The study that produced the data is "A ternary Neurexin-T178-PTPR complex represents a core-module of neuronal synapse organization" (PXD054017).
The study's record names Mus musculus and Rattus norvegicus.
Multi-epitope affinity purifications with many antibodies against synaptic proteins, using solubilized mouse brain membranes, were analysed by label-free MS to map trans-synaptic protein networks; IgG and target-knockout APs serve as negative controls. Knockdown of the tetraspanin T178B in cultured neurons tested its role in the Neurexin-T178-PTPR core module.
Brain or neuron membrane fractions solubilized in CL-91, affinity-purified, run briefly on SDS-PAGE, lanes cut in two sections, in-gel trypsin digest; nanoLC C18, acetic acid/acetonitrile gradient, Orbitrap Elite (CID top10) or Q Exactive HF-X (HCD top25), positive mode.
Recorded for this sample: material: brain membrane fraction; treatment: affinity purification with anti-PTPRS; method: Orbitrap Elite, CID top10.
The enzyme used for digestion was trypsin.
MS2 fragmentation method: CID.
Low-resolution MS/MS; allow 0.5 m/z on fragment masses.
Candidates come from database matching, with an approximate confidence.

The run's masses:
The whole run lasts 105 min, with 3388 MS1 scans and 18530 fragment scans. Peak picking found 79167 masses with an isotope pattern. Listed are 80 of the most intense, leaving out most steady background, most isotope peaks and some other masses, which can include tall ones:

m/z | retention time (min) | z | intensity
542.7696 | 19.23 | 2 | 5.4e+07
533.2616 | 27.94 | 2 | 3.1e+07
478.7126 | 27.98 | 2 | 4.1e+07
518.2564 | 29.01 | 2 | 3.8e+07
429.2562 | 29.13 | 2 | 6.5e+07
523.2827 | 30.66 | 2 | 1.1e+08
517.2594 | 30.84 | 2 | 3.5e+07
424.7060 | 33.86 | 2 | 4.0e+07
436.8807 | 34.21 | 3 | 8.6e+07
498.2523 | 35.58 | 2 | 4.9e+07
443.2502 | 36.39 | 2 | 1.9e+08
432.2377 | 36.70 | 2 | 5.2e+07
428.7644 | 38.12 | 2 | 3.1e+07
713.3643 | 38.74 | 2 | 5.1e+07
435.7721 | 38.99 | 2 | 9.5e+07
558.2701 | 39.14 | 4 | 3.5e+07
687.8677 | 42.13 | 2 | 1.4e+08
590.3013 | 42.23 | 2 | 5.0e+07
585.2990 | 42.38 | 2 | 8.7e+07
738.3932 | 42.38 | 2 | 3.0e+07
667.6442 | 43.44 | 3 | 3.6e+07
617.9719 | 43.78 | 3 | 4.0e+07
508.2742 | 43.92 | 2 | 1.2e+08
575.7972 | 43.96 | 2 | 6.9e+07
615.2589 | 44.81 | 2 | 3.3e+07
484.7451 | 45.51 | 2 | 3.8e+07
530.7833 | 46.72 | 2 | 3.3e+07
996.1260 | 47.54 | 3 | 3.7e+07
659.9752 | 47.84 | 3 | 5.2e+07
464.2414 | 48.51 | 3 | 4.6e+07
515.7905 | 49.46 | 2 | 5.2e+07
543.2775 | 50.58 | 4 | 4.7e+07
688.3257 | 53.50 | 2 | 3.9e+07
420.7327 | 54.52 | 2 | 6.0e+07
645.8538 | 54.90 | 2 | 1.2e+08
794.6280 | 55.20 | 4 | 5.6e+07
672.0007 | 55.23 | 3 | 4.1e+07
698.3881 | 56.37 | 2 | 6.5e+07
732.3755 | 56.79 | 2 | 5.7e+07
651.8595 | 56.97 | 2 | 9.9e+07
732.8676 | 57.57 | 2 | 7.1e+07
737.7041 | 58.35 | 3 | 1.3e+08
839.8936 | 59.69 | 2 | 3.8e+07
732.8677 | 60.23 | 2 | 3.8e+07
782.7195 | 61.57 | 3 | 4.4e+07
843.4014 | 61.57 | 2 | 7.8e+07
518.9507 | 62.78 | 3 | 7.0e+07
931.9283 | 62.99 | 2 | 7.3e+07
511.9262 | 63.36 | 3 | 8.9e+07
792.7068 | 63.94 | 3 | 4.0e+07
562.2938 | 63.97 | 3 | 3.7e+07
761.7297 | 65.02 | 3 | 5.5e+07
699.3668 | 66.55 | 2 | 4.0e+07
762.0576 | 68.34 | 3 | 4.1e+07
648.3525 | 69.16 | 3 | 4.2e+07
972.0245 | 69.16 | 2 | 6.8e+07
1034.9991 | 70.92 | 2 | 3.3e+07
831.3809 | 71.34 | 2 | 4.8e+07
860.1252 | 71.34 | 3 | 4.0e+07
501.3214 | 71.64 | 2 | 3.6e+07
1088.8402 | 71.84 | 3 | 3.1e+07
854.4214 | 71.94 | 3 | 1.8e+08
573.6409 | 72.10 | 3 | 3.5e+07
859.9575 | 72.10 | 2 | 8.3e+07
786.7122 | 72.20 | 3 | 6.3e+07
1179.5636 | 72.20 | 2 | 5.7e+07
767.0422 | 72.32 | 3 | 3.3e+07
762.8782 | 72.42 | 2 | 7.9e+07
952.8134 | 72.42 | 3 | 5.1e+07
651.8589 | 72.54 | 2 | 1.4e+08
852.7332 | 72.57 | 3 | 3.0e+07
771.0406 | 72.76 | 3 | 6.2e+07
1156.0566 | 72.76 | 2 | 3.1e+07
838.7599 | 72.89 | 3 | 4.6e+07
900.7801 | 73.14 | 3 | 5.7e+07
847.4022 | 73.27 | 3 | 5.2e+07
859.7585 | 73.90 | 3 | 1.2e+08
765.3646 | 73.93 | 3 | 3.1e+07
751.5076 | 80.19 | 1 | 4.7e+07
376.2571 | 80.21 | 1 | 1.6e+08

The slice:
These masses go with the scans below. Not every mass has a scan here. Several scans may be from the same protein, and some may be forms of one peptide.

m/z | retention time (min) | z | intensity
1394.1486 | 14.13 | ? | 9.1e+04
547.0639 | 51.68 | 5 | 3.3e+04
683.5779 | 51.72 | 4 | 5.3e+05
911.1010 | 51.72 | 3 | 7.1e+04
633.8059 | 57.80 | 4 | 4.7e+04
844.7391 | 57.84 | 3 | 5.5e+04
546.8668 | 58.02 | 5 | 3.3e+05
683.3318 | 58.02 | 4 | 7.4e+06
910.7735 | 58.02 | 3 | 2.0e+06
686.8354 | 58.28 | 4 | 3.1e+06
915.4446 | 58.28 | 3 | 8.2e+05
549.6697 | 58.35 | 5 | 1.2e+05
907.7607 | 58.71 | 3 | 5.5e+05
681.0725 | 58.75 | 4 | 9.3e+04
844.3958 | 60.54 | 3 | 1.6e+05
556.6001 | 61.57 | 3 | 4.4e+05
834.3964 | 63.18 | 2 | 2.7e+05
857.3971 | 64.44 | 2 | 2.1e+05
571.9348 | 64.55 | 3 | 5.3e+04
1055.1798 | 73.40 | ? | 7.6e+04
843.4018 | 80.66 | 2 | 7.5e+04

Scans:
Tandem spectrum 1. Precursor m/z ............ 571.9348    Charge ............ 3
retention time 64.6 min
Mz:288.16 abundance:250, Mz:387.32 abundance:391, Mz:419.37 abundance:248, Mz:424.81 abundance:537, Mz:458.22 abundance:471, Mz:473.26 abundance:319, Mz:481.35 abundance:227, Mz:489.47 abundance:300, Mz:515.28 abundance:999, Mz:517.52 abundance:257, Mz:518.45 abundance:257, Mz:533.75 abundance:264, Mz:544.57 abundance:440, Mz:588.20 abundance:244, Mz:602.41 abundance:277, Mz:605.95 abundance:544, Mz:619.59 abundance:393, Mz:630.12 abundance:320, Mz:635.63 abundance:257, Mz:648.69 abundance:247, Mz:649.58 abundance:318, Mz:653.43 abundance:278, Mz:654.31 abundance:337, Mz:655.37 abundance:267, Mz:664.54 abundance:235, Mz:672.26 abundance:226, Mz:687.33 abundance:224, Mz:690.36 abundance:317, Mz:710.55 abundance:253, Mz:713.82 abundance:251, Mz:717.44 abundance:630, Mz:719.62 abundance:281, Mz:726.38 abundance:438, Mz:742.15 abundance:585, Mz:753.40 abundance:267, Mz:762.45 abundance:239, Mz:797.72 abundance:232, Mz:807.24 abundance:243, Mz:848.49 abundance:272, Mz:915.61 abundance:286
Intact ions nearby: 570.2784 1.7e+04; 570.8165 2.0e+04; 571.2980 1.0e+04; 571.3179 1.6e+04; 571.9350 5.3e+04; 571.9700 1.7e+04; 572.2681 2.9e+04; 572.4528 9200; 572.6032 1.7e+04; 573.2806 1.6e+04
Peptide matches:
* FETIDFDES(+27.99)SGAVLR, 0.60
* FETIDFDESS(+27.99)GAVLR, 0.30
The fragments leave the site open.
From: Receptor-type tyrosine-protein phosphatase S (Ptprs, B0V2N1, Mus musculus)
Ion assignments (top candidate):
* 288.16 = y2
* 387.32 = y3
* 458.22 = y4
* 473.26 = b4-H2O
* 481.35 = y9(2+)
* 515.28 = y5
* 602.41 = y6
* 664.54 = b12(2+)
* 710.55 = y13-H2O(2+)
* 713.82 = b13(2+)
* 717.44 = y7
* 719.62 = y13(2+)
* 753.40 = b6

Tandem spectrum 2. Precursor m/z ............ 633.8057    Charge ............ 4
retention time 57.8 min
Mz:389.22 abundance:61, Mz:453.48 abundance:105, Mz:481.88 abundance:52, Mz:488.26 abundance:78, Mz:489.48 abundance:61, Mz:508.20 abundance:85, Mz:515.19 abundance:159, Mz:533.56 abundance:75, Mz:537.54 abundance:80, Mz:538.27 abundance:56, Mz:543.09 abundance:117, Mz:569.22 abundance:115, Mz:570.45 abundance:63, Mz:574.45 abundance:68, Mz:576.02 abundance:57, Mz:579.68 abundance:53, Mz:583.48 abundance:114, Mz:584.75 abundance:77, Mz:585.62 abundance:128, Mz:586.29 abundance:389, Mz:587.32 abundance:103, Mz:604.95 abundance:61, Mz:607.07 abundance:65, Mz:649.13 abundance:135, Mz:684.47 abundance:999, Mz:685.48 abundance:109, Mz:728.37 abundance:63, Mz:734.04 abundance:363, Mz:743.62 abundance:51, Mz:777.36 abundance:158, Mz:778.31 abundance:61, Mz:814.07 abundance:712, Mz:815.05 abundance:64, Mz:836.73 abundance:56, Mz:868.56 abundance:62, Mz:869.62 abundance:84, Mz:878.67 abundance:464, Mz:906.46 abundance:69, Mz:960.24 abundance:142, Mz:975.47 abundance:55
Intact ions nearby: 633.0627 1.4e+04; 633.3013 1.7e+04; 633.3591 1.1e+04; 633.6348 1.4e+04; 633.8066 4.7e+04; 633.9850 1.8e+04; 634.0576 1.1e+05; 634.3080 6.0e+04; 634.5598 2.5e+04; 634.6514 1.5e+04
Peptide matches:
* RDENVYEC(+57.02)VAQNSVGEITIHAK, 0.90
From: Receptor-type tyrosine-protein phosphatase S (Ptprs, B0V2N1, Mus musculus)
Ion assignments:
* 389.22 = b6(2+)
* 515.19 = b4
* 543.09 = y15(3+)
* 569.22 = y5
* 583.48 = b9(2+)
* 584.75 = y11(2+)
* 586.29 = y16(3+)
* 649.13 = y12(2+)
* 684.47 = y13(2+)
* 734.04 = y14(2+)
* 777.36 = b6
* 778.31 = b6+i
* 814.07 = y15(2+)
* 868.56 = y8
* 869.62 = y16-H2O(2+)
* 878.67 = y16(2+)
* 906.46 = b7
* 960.24 = y17(2+)

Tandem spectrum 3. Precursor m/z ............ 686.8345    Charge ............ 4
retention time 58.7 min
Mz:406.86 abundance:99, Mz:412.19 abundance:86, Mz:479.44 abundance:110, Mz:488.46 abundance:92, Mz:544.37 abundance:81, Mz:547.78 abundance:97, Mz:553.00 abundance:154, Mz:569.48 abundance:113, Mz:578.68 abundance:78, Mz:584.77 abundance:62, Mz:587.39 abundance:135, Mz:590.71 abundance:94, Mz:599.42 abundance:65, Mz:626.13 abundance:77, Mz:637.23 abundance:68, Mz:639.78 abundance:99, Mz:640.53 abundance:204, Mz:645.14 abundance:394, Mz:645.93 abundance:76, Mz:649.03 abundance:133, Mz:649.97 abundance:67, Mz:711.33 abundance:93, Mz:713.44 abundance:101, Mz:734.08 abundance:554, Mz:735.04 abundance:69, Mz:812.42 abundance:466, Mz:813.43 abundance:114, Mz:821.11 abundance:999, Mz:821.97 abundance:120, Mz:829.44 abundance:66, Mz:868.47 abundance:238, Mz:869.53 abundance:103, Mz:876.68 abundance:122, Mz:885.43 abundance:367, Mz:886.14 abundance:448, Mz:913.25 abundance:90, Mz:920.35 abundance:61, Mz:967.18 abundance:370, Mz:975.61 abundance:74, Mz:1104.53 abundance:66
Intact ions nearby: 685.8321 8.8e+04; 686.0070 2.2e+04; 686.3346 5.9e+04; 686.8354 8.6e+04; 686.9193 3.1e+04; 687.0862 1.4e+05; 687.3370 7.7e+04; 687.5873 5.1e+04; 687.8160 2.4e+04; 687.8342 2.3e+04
Peptide matches:
* TPRDENVYEC(+71.04)VAQNSVGEITIHAK, 0.40
* another sequence or form, 0.60
From: Receptor-type tyrosine-protein phosphatase S (Ptprs, B0V2N1, Mus musculus), if the peptide is right
Ion assignments:
* 406.86 = b7(2+)
* 488.46 = b8(2+)
* 547.78 = y15(3+)
* 553.00 = b9(2+)
* 569.48 = y5
* 590.71 = y16(3+)
* 599.42 = b5
* 639.78 = b10(2+) or y12-H2O(2+)
* 645.14 = y17(3+)
* 649.03 = y12(2+)
* 713.44 = b6
* 734.08 = y14(2+)
* 812.42 = b7
* 813.43 = b7+i
* 821.11 = y15(2+)
* 868.47 = y8
* 869.53 = y8+i
* 876.68 = y16-H2O(2+)
* 885.43 = y16(2+)
* 967.18 = y17(2+)
* 975.61 = b8
* 1104.53 = b9

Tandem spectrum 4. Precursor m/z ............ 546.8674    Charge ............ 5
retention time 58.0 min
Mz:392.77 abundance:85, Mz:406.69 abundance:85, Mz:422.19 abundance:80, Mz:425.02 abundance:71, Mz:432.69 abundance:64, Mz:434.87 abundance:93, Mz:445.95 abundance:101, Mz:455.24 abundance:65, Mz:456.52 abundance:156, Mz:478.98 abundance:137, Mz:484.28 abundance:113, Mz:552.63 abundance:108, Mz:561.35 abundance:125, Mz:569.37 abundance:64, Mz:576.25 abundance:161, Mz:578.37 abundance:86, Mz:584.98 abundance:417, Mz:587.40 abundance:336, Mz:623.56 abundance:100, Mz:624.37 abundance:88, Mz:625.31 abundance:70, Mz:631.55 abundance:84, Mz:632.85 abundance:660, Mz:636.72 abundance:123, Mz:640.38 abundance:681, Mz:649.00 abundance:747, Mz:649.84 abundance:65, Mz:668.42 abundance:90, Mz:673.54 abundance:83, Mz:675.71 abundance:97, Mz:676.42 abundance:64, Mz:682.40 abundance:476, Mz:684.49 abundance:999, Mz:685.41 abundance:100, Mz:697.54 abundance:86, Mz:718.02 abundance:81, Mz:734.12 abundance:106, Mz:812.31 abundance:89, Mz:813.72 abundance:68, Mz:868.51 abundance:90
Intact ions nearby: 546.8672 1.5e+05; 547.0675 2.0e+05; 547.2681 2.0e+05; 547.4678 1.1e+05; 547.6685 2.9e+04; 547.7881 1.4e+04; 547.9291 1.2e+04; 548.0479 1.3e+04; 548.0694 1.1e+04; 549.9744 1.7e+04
Relative to scan 2, this peptide measures about 198.11 Da heavier. Recurring here: that scan's y5, y8, y11(2+), y12(2+), y13(2+), y14(2+) and y15(2+).
Peptide matches:
* TPRDENVYEC(+57.02)VAQNSVGEITIHAK, 0.90
From: Receptor-type tyrosine-protein phosphatase S (Ptprs, B0V2N1, Mus musculus)
Ion assignments:
* 406.69 = b7(2+) or y7(2+)
* 434.87 = y8(2+)
* 569.37 = y5
* 584.98 = y11(2+)
* 632.85 = b10(2+)
* 649.00 = y12(2+)
* 673.54 = y18(3+) or b11-H2O(2+)
* 682.40 = y6
* 684.49 = y13(2+)
* 718.02 = b12(2+)
* 734.12 = y14(2+)
* 812.31 = b7
* 813.72 = y15(2+)
* 868.51 = y8

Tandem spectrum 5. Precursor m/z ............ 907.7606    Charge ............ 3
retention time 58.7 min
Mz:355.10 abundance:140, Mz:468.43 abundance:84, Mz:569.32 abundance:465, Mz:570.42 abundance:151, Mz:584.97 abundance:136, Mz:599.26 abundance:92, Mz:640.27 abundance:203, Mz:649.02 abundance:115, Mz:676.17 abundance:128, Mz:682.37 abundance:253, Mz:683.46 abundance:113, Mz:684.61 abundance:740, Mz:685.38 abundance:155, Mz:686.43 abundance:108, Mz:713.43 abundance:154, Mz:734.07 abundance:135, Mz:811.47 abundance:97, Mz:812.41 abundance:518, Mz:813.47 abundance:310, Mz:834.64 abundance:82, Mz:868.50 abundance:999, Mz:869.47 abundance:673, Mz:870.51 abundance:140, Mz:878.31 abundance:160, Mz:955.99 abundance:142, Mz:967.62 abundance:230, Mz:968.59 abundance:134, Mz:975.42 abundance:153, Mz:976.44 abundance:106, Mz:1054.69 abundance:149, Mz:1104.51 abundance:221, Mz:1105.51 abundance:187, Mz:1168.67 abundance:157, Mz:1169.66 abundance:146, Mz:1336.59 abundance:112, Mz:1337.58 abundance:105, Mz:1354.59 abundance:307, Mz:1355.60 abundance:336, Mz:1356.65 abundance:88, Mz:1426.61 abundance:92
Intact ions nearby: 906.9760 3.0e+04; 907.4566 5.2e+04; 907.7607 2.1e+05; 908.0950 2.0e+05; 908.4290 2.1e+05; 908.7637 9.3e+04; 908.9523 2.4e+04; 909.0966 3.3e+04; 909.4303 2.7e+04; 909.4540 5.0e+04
Compared with scan 4, this peptide measures about 9.04 Da lighter. Recurring here: that scan's b7, y5, y6, y8, y11(2+), y12(2+), y13(2+) and y14(2+).
Peptide matches:
* TPRDENVYEC(+47.98)VAQNSVGEITIHAK, 0.90
From: Receptor-type tyrosine-protein phosphatase S (Ptprs, B0V2N1, Mus musculus)
Ion assignments:
* 355.10 = y3 or b3
* 468.43 = y4
* 569.32 = y5
* 570.42 = y5+i
* 584.97 = y11(2+)
* 599.26 = b5
* 649.02 = y12(2+)
* 682.37 = y6
* 683.46 = y6+i
* 684.61 = y13(2+)
* 713.43 = b6 or b12(2+)
* 734.07 = y14(2+)
* 811.47 = y7
* 812.41 = b7
* 813.47 = b7+i
* 834.64 = b14(2+)
* 868.50 = y8
* 869.47 = y8+i
* 878.31 = b15(2+)
* 967.62 = y9
* 968.59 = y9+i
* 975.42 = b8
* 976.44 = b8+i
* 1054.69 = y10
* 1104.51 = b9
* 1105.51 = b9+i
* 1168.67 = y11
* 1169.66 = y11+i
* 1336.59 = b11-H2O
* 1354.59 = b11

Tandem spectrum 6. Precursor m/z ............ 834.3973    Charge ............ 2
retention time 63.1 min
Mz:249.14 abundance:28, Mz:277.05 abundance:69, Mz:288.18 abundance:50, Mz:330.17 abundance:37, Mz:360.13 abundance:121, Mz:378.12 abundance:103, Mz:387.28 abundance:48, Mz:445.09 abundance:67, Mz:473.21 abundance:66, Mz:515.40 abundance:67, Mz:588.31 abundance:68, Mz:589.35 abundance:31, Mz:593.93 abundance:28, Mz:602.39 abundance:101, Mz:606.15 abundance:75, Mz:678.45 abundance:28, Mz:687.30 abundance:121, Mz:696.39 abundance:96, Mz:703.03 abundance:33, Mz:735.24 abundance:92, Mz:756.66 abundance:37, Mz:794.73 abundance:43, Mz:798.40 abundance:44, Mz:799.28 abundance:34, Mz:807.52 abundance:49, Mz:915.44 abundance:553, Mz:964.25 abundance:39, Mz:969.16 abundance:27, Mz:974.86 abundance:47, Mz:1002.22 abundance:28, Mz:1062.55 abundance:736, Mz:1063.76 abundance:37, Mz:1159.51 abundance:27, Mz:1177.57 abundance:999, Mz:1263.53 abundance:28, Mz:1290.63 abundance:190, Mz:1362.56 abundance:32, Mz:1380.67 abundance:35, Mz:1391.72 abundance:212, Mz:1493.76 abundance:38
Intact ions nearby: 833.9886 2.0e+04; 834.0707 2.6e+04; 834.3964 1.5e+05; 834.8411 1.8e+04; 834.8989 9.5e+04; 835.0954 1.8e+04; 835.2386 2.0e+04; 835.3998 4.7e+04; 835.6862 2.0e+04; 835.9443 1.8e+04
Peptide matches:
* FETIDFD(-18.01)ESSGAVLR, 0.30
* FETIDFDES(-18.01)SGAVLR, 0.30
* FETIDFDE(-18.01)SSGAVLR, 0.25
* another sequence or form, 0.15
The fragments leave the site open.
From: Receptor-type tyrosine-protein phosphatase S (Ptprs, B0V2N1, Mus musculus)
Ion assignments (top candidate):
* 249.14 = a2
* 277.05 = b2
* 288.18 = y2
* 360.13 = b3-H2O
* 378.12 = b3
* 387.28 = y3
* 473.21 = b4-H2O
* 515.40 = y5
* 588.31 = b5-H2O
* 602.39 = y6
* 606.15 = b5
* 687.30 = y13-H2O(2+)
* 696.39 = y13(2+)
* 735.24 = b6-H2O
* 915.44 = y9
* 1062.55 = y10
* 1159.51 = y11-H2O
* 1177.57 = y11
* 1263.53 = b12-H2O
* 1290.63 = y12
* 1362.56 = b13-H2O
* 1380.67 = b13
* 1391.72 = y13
* 1493.76 = b14

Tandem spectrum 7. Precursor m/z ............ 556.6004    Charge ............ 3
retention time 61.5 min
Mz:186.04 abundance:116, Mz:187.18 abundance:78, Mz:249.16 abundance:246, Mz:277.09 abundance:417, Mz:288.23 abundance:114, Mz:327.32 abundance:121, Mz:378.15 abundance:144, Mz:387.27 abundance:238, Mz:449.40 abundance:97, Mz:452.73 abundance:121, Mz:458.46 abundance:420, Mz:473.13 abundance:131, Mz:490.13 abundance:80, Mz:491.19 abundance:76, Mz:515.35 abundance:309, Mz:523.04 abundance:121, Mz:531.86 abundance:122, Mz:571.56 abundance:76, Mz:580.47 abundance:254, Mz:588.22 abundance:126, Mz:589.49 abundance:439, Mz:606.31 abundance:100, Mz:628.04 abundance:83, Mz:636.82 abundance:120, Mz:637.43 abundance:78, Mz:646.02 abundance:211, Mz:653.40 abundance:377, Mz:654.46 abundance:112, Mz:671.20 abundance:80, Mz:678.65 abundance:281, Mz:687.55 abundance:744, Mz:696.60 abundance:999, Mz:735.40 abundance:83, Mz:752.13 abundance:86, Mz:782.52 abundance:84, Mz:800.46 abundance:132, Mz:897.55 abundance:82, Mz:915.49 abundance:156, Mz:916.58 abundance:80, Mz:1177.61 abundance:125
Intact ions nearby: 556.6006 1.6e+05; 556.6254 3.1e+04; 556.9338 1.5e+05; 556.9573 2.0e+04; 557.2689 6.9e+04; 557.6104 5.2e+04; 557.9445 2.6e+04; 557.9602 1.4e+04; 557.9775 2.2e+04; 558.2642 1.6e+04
Peptide matches:
* FETIDFDESS(-18.01)GAVLR, 0.40
* FETIDFDES(-18.01)SGAVLR, 0.40
* FETIDFDE(-18.01)SSGAVLR, 0.10
* another sequence or form, 0.10
The fragments leave the site open.
From: Receptor-type tyrosine-protein phosphatase S (Ptprs, B0V2N1, Mus musculus)
Ion assignments (top candidate):
* 249.16 = a2
* 277.09 = b2
* 288.23 = y2
* 327.32 = y7-H2O(2+)
* 378.15 = b3
* 387.27 = y3
* 449.40 = y9-H2O(2+)
* 458.46 = y9(2+) or y4
* 490.13 = b8-H2O(2+)
* 515.35 = y5
* 531.86 = y10(2+)
* 580.47 = y11-H2O(2+)
* 588.22 = b5-H2O
* 589.49 = y11(2+)
* 606.31 = b5
* 636.82 = y12-H2O(2+)
* 646.02 = y12(2+)
* 687.55 = y13-H2O(2+)
* 696.60 = y13(2+)
* 735.40 = b6-H2O
* 752.13 = y14-H2O(2+)
* 800.46 = y8
* 915.49 = y9
* 916.58 = y9+i
* 1177.61 = y11

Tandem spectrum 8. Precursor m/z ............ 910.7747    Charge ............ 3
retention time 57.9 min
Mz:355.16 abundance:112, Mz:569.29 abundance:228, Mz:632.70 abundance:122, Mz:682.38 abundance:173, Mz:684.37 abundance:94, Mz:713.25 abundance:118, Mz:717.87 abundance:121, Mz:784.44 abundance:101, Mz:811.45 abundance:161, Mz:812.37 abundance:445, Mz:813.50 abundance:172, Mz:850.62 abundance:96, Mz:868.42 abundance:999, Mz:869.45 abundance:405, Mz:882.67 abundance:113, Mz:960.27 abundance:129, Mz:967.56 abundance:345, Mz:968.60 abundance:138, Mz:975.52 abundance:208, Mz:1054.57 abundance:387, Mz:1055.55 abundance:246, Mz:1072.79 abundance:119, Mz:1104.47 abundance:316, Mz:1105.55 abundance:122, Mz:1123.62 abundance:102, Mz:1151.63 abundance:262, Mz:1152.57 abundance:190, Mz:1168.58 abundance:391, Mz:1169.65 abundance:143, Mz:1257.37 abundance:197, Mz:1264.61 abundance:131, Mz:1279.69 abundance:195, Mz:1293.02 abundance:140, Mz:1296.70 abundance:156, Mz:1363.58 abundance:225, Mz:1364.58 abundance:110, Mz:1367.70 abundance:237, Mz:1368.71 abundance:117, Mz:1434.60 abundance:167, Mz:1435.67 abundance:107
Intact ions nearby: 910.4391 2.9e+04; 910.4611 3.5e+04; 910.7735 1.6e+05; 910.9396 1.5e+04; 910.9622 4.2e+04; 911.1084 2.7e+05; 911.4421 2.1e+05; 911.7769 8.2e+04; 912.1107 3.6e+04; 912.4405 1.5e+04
Same neutral mass as scan 4, at another charge and at about the same time. The peaks in common include that scan's b7, b10(2+), b12(2+), y5, y6, y8 and y13(2+).
Peptide matches:
* TPRDENVYEC(+57.02)VAQNSVGEITIHAK, 0.99
From: Receptor-type tyrosine-protein phosphatase S (Ptprs, B0V2N1, Mus musculus)
Ion assignments:
* 355.16 = y3 or b3
* 569.29 = y5
* 632.70 = b10(2+)
* 682.38 = y6
* 684.37 = y13(2+)
* 713.25 = b6
* 717.87 = b12(2+)
* 811.45 = y7
* 812.37 = b7
* 813.50 = b7+i
* 868.42 = y8
* 869.45 = y8+i
* 882.67 = b15(2+)
* 960.27 = y17(2+) or b17(2+)
* 967.56 = y9
* 968.60 = y9+i
* 975.52 = b8
* 1054.57 = y10
* 1055.55 = y10+i
* 1104.47 = b9
* 1105.55 = b9+i
* 1151.63 = y11-NH3
* 1152.57 = y11-NH3+i
* 1168.58 = y11
* 1169.65 = y11+i
* 1257.37 = b22(2+)
* 1264.61 = b10
* 1279.69 = y12-NH3
* 1293.02 = b23(2+)
* 1296.70 = y12
* 1363.58 = b11
* 1364.58 = b11+i
* 1367.70 = y13
* 1368.71 = y13+i
* 1434.60 = b12
* 1435.67 = b12+i

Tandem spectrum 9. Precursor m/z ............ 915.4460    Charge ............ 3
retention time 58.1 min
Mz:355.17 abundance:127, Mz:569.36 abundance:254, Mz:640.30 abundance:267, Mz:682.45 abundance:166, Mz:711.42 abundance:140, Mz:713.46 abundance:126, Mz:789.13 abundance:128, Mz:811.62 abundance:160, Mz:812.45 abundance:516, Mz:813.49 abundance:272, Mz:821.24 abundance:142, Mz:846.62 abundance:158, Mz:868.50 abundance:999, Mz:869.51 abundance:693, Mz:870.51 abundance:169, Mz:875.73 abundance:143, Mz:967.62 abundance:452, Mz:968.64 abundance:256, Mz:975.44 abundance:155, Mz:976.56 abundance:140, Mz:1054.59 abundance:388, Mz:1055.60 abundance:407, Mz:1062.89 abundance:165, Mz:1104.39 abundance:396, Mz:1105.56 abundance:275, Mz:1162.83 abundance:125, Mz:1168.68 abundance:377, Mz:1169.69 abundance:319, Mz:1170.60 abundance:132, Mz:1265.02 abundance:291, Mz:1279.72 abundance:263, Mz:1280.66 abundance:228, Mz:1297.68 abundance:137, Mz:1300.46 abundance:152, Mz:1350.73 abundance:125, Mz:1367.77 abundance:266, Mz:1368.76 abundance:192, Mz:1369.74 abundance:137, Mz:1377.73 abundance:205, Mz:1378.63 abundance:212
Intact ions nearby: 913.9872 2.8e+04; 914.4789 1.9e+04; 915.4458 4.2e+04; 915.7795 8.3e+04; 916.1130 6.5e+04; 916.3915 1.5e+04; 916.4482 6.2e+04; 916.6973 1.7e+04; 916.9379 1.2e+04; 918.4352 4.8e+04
Compared with scan 8, this peptide measures about 14.01 Da heavier. Shared peaks include scan 8's y5, y6, y7, y8, y9, y10, y11 and y13. Moved by the same mass: that scan's b11 to 1377.73.
Peptide matches:
* TPRDENVYEC(+71.04)VAQNSVGEITIHAK, 0.70
* another sequence or form, 0.30
From: Receptor-type tyrosine-protein phosphatase S (Ptprs, B0V2N1, Mus musculus), if the peptide is right
Ion assignments:
* 355.17 = y3 or b3
* 569.36 = y5
* 682.45 = y6
* 713.46 = b6
* 789.13 = b13(2+)
* 811.62 = y7
* 812.45 = b7
* 813.49 = b7+i
* 821.24 = y15(2+)
* 868.50 = y8
* 869.51 = y8+i
* 967.62 = y9
* 968.64 = y9+i
* 975.44 = b8
* 1054.59 = y10
* 1104.39 = b9
* 1105.56 = b9+i
* 1168.68 = y11
* 1169.69 = y11+i
* 1279.72 = y12-NH3
* 1280.66 = y12-NH3+i
* 1350.73 = y13-NH3
* 1367.77 = y13
* 1368.76 = y13+i
* 1377.73 = b11
* 1378.63 = b11+i

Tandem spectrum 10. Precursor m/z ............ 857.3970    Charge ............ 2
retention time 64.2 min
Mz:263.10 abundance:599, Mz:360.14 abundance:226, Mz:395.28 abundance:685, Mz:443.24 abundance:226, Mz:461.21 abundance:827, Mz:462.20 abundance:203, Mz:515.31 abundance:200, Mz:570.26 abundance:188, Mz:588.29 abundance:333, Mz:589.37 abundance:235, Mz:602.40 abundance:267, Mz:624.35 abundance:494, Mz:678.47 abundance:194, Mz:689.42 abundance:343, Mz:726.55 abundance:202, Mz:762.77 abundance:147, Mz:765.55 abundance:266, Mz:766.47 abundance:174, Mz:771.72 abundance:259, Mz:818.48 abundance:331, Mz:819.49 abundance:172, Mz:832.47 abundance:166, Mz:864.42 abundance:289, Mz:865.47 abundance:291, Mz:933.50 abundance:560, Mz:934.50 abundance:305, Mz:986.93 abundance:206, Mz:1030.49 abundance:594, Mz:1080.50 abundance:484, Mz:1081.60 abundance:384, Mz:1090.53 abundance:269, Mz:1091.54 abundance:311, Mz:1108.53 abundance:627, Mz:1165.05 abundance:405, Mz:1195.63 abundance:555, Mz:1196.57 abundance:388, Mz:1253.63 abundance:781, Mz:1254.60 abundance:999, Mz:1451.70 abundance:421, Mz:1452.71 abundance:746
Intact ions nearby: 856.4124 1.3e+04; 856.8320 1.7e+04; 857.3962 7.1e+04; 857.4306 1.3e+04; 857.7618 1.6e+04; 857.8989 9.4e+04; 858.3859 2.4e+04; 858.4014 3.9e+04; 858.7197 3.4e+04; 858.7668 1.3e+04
Peptide matches:
* FET(+27.99)IDFDESSGAVLR, 0.20
* (+27.99)-FETIDFDESSGAVLR, 0.15
* another sequence or form, 0.65
The fragments leave the site open.
From: Receptor-type tyrosine-protein phosphatase S (Ptprs, B0V2N1, Mus musculus), if the peptide is right
Ion assignments (top candidate):
* 515.31 = y5
* 602.40 = y6
* 689.42 = y7
* 818.48 = y8
* 819.49 = y8+i
* 933.50 = y9
* 934.50 = y9+i
* 1080.50 = y10
* 1081.60 = y10+i
* 1195.63 = y11
* 1196.57 = y11+i

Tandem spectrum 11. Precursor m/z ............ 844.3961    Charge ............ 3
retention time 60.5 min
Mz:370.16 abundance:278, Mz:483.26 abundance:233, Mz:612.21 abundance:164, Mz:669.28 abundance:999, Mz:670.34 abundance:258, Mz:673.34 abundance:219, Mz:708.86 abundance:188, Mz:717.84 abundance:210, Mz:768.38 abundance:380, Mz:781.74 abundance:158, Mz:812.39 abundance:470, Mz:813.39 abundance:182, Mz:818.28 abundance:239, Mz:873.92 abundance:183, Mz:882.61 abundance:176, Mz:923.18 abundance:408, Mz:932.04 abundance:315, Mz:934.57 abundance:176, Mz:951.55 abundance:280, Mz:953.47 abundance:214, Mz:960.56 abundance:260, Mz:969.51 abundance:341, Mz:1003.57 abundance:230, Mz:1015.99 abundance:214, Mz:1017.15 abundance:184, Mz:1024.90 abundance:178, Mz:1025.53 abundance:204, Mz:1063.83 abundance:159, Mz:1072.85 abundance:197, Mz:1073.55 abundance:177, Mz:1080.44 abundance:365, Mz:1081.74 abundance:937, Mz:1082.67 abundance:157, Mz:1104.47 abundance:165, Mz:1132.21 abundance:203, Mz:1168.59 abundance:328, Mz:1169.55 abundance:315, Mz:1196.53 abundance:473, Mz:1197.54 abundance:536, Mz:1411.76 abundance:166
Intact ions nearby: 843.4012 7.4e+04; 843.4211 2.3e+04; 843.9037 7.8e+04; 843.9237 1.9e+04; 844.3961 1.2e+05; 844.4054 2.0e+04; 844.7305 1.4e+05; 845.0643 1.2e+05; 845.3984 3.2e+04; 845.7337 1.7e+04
Against scan 4, the neutral mass is about 199.13 Da lighter. Shared peaks include scan 4's b7 and b12(2+). Moved by the same mass: scan 4's y5 to 370.16 (y3 here), y6 to 483.26 (y4 here), y8 to 669.28 (y6 here).
Peptide matches:
* TPRDENVYEC(+57.02)VAQNSVGEITIH, 0.99
From: Receptor-type tyrosine-protein phosphatase S (Ptprs, B0V2N1, Mus musculus)
Ion assignments:
* 370.16 = y3
* 483.26 = y4
* 612.21 = y5
* 669.28 = y6
* 670.34 = y6+i
* 673.34 = b11-H2O(2+)
* 708.86 = b12-H2O(2+)
* 717.84 = b12(2+)
* 768.38 = y7
* 781.74 = b13(2+)
* 812.39 = b7
* 813.39 = b7+i
* 882.61 = b15(2+)
* 932.04 = b16(2+)
* 951.55 = b17-H2O(2+) or y9-H2O
* 960.56 = b17(2+)
* 969.51 = y9
* 1015.99 = b18-H2O(2+)
* 1024.90 = b18(2+)
* 1081.74 = b19(2+)
* 1104.47 = b9
* 1132.21 = b20(2+)
* 1168.59 = y11

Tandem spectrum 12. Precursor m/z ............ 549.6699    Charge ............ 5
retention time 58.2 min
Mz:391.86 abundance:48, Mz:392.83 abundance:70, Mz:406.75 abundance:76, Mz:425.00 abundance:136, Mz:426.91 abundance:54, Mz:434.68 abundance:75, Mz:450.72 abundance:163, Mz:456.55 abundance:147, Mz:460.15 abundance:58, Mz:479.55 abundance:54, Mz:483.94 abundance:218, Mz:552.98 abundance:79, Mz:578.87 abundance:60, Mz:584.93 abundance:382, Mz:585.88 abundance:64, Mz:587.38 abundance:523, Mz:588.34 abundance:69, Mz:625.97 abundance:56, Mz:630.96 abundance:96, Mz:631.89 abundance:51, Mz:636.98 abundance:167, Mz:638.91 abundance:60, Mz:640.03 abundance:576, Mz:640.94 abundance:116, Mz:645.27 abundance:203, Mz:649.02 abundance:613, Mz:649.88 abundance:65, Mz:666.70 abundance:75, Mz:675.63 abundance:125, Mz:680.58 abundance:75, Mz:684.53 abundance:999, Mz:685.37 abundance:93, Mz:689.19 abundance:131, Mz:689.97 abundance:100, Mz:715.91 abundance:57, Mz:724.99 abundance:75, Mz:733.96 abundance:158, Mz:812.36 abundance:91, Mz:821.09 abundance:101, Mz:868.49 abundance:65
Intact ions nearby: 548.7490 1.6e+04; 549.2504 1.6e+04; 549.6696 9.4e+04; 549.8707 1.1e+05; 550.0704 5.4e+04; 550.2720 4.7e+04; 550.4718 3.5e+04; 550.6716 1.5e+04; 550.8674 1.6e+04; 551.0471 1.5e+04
Peptide matches:
* TPRDENVYEC(+71.04)VAQNSVGEITIHAK, 0.35
* another sequence or form, 0.65
From: Receptor-type tyrosine-protein phosphatase S (Ptprs, B0V2N1, Mus musculus), if the peptide is right
Ion assignments:
* 584.93 = y11(2+) or y16-H2O(3+)
* 640.03 = b10(2+) or y12-H2O(2+)
* 645.27 = y17(3+)
* 649.02 = y12(2+)
* 684.53 = y13(2+)
* 689.19 = b11(2+)
* 733.96 = y14(2+)
* 812.36 = b7
* 821.09 = y15(2+)
* 868.49 = y8

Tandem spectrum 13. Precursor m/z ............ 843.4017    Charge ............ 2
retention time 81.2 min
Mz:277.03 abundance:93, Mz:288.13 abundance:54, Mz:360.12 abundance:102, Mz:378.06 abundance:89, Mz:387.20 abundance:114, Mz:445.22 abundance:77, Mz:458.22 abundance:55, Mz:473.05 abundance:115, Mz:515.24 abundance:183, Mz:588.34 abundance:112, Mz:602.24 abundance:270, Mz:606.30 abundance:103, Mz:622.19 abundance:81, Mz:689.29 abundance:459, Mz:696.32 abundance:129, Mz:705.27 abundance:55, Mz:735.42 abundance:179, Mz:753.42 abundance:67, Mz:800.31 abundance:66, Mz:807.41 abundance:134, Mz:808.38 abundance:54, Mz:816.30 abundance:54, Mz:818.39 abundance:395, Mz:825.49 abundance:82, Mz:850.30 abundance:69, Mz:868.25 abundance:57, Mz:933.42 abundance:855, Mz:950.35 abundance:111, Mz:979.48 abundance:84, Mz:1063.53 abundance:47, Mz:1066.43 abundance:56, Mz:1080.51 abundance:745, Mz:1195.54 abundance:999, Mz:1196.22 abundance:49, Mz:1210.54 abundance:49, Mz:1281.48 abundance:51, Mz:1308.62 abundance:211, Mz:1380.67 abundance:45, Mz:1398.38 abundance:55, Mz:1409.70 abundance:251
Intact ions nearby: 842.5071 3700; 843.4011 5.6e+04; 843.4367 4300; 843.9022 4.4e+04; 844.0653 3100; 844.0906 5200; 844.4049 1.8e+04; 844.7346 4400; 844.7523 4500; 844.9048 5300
Peptide matches:
* FETIDFDESSGAVLR, 0.99
From: Receptor-type tyrosine-protein phosphatase S (Ptprs, B0V2N1, Mus musculus)
Ion assignments:
* 277.03 = b2
* 288.13 = y2
* 360.12 = b3-H2O
* 378.06 = b3
* 387.20 = y3
* 458.22 = y4
* 473.05 = b4-H2O
* 515.24 = y5
* 588.34 = b5-H2O
* 602.24 = y6
* 606.30 = b5
* 689.29 = y7
* 696.32 = y13-H2O(2+)
* 705.27 = y13(2+)
* 735.42 = b6-H2O
* 753.42 = b6
* 800.31 = y8-H2O
* 818.39 = y8
* 850.30 = b7-H2O
* 868.25 = b7
* 933.42 = y9
* 979.48 = b8-H2O
* 1063.53 = y10-NH3
* 1066.43 = b9-H2O
* 1080.51 = y10
* 1195.54 = y11
* 1210.54 = b11-H2O
* 1281.48 = b12-H2O
* 1308.62 = y12
* 1380.67 = b13-H2O
* 1409.70 = y13

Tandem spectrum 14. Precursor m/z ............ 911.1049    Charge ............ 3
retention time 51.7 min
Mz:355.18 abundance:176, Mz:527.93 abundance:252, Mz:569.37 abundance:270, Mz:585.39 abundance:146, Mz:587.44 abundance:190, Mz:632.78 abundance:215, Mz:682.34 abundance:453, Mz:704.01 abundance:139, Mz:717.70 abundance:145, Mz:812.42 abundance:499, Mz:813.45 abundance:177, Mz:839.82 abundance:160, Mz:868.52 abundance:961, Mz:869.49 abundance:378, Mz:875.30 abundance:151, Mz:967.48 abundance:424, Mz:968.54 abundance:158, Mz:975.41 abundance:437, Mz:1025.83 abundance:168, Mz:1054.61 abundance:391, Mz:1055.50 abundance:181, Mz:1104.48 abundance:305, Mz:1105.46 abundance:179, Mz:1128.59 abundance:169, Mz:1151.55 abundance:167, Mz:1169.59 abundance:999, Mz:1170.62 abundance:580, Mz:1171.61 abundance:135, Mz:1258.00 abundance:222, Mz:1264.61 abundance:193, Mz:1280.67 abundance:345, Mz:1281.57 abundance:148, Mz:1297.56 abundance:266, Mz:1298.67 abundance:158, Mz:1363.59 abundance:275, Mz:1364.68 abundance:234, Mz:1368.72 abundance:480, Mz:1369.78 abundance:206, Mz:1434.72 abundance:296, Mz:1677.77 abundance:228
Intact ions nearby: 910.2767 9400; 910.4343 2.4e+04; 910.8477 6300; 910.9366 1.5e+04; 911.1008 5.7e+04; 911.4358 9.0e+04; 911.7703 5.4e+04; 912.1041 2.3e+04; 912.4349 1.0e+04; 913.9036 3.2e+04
Against scan 8, the neutral mass is about 0.99 Da heavier. The peaks in common include that scan's b11, b12, b12(2+), y5, y6, y8, y9 and y10.
Peptide matches:
* TPRDENVYEC(+57.02)VAQN(+0.98)SVGEITIHAK, 0.95
From: Receptor-type tyrosine-protein phosphatase S (Ptprs, B0V2N1, Mus musculus)
Ion assignments:
* 355.18 = y3 or b3
* 527.93 = y10(2+)
* 569.37 = y5
* 585.39 = y11(2+)
* 632.78 = b10(2+)
* 682.34 = y6
* 717.70 = b12(2+)
* 812.42 = b7
* 813.45 = b7+i
* 839.82 = b14(2+)
* 868.52 = y8
* 869.49 = y8+i
* 967.48 = y9
* 968.54 = y9+i
* 975.41 = b8
* 1025.83 = b18(2+)
* 1054.61 = y10
* 1055.50 = y10+i
* 1104.48 = b9
* 1105.46 = b9+i
* 1151.55 = y11-H2O
* 1169.59 = y11
* 1170.62 = y11+i
* 1258.00 = b22(2+) or y22-H2O(2+)
* 1264.61 = b10
* 1280.67 = y12-NH3
* 1281.57 = y12-NH3+i
* 1297.56 = y12
* 1298.67 = y12+i
* 1363.59 = b11
* 1364.68 = b11+i
* 1368.72 = y13
* 1369.78 = y13+i
* 1434.72 = b12
* 1677.77 = b14

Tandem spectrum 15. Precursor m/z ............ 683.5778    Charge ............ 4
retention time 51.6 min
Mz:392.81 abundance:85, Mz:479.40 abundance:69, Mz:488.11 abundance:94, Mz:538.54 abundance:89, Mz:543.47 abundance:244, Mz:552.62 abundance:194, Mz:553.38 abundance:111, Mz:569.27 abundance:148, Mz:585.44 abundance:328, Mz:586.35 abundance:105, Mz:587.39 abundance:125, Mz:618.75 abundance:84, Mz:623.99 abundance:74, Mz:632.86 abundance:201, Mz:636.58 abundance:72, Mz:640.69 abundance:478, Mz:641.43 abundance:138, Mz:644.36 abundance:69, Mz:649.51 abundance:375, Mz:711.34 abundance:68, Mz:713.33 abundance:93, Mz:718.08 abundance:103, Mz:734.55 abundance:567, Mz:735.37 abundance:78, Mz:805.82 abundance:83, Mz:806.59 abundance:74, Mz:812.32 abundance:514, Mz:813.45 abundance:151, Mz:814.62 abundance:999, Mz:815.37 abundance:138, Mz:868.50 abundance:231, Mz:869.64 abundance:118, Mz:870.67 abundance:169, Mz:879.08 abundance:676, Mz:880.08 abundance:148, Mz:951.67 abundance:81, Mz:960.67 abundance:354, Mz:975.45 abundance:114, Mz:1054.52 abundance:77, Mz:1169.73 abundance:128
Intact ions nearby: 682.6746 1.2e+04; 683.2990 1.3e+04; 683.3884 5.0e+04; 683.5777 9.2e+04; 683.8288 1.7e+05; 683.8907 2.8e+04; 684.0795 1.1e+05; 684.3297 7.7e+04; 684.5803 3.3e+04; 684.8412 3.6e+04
The same neutral mass as scan 14, at another charge and at about the same time. Recurring here: scan 14's b8, b10(2+), b12(2+), y5, y8, y10, y11 and y11(2+).
Peptide matches:
* TPRDENVYEC(+57.02)VAQN(+0.98)SVGEITIHAK, 0.90
* TPRDENVYEC(+57.02)VAQ(+0.98)NSVGEITIHAK, 0.05
The fragments leave the site open.
From: Receptor-type tyrosine-protein phosphatase S (Ptprs, B0V2N1, Mus musculus)
Ion assignments (top candidate):
* 488.11 = b8(2+)
* 543.47 = y15(3+)
* 552.62 = b9(2+)
* 569.27 = y5
* 585.44 = y11(2+)
* 632.86 = b10(2+)
* 649.51 = y12(2+)
* 713.33 = b6
* 718.08 = b12(2+)
* 734.55 = y14(2+)
* 812.32 = b7
* 813.45 = b7+i
* 814.62 = y15(2+)
* 868.50 = y8
* 869.64 = y8+i
* 879.08 = y16(2+)
* 960.67 = y17(2+)
* 975.45 = b8
* 1054.52 = y10
* 1169.73 = y11

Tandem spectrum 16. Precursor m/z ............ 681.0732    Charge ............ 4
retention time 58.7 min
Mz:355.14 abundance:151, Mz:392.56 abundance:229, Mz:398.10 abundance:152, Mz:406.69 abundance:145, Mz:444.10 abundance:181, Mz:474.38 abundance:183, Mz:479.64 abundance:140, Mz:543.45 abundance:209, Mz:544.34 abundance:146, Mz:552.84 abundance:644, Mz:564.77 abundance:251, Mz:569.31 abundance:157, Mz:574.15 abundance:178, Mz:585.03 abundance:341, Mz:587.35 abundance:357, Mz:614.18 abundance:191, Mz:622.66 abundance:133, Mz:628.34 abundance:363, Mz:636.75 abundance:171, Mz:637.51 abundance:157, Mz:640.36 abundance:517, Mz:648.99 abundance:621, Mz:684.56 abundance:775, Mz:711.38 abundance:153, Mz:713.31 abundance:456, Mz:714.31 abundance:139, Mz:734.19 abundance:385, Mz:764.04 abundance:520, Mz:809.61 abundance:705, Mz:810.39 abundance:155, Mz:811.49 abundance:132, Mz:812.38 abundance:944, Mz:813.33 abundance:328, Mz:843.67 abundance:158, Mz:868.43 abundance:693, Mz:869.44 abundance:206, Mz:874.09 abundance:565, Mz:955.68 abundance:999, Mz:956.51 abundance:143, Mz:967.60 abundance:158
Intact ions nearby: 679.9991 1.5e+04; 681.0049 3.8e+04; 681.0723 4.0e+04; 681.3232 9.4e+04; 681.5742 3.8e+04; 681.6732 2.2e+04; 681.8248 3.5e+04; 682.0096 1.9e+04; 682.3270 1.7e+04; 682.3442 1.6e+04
Same neutral mass as scan 5, at another charge and at about the same time. Shared peaks include scan 5's b7, y5, y8, y9, y11(2+), y12(2+), y13(2+) and y14(2+).
Peptide matches:
* TPRDENVYEC(+47.98)VAQNSVGEITIHAK, 0.90
From: Receptor-type tyrosine-protein phosphatase S (Ptprs, B0V2N1, Mus musculus)
Ion assignments:
* 355.14 = y3 or b3
* 406.69 = b7(2+) or y7(2+)
* 552.84 = b9(2+)
* 569.31 = y5
* 585.03 = y11(2+)
* 628.34 = b10(2+)
* 648.99 = y12(2+)
* 684.56 = y13(2+)
* 713.31 = b6 or b12(2+)
* 734.19 = y14(2+)
* 809.61 = y15(2+)
* 812.38 = b7
* 813.33 = b7+i
* 868.43 = y8
* 869.44 = y8+i
* 874.09 = y16(2+)
* 955.68 = y17(2+)
* 967.60 = y9

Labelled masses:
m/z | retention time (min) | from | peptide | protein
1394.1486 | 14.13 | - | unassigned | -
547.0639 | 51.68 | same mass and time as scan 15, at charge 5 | TPRDENVYEC(+57.02)VAQN(+0.98)SVGEITIHAK (site uncertain) | Ptprs
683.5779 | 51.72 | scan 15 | TPRDENVYEC(+57.02)VAQN(+0.98)SVGEITIHAK (site uncertain) | Ptprs
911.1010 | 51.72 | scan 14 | TPRDENVYEC(+57.02)VAQN(+0.98)SVGEITIHAK | Ptprs
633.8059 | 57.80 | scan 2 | RDENVYEC(+57.02)VAQNSVGEITIHAK | Ptprs
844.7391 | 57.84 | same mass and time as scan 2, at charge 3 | RDENVYEC(+57.02)VAQNSVGEITIHAK | Ptprs
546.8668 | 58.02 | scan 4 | TPRDENVYEC(+57.02)VAQNSVGEITIHAK | Ptprs
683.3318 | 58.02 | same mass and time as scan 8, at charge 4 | TPRDENVYEC(+57.02)VAQNSVGEITIHAK | Ptprs
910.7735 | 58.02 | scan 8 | TPRDENVYEC(+57.02)VAQNSVGEITIHAK | Ptprs
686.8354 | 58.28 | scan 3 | TPRDENVYEC(+71.04)VAQNSVGEITIHAK (only a guess) | Ptprs, if the peptide is right
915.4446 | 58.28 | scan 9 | TPRDENVYEC(+71.04)VAQNSVGEITIHAK (uncertain) | Ptprs, if the peptide is right
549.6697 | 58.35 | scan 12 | TPRDENVYEC(+71.04)VAQNSVGEITIHAK (only a guess) | Ptprs, if the peptide is right
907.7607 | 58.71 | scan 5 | TPRDENVYEC(+47.98)VAQNSVGEITIHAK | Ptprs
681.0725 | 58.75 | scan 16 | TPRDENVYEC(+47.98)VAQNSVGEITIHAK | Ptprs
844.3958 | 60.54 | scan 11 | TPRDENVYEC(+57.02)VAQNSVGEITIH | Ptprs
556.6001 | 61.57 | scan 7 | FETIDFDESS(-18.01)GAVLR (site uncertain) | Ptprs
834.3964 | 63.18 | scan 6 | FETIDFD(-18.01)ESSGAVLR (site uncertain) | Ptprs
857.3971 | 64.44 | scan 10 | FET(+27.99)IDFDESSGAVLR (only a guess) | Ptprs, if the peptide is right
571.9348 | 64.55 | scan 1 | FETIDFDES(+27.99)SGAVLR (site uncertain) | Ptprs
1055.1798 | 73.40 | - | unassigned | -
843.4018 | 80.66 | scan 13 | FETIDFDESSGAVLR | Ptprs

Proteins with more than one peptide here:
- Scans 1, 2, 4, 5, 6, 7, 8, 11, 13, 14, 15 and 16: 4 peptides of Receptor-type tyrosine-protein phosphatase S (Ptprs, B0V2N1, Mus musculus). These scans cover residues 78-92 and 98-121 of its 1907 residues. Scans 3, 9, 10 and 12 may belong here too.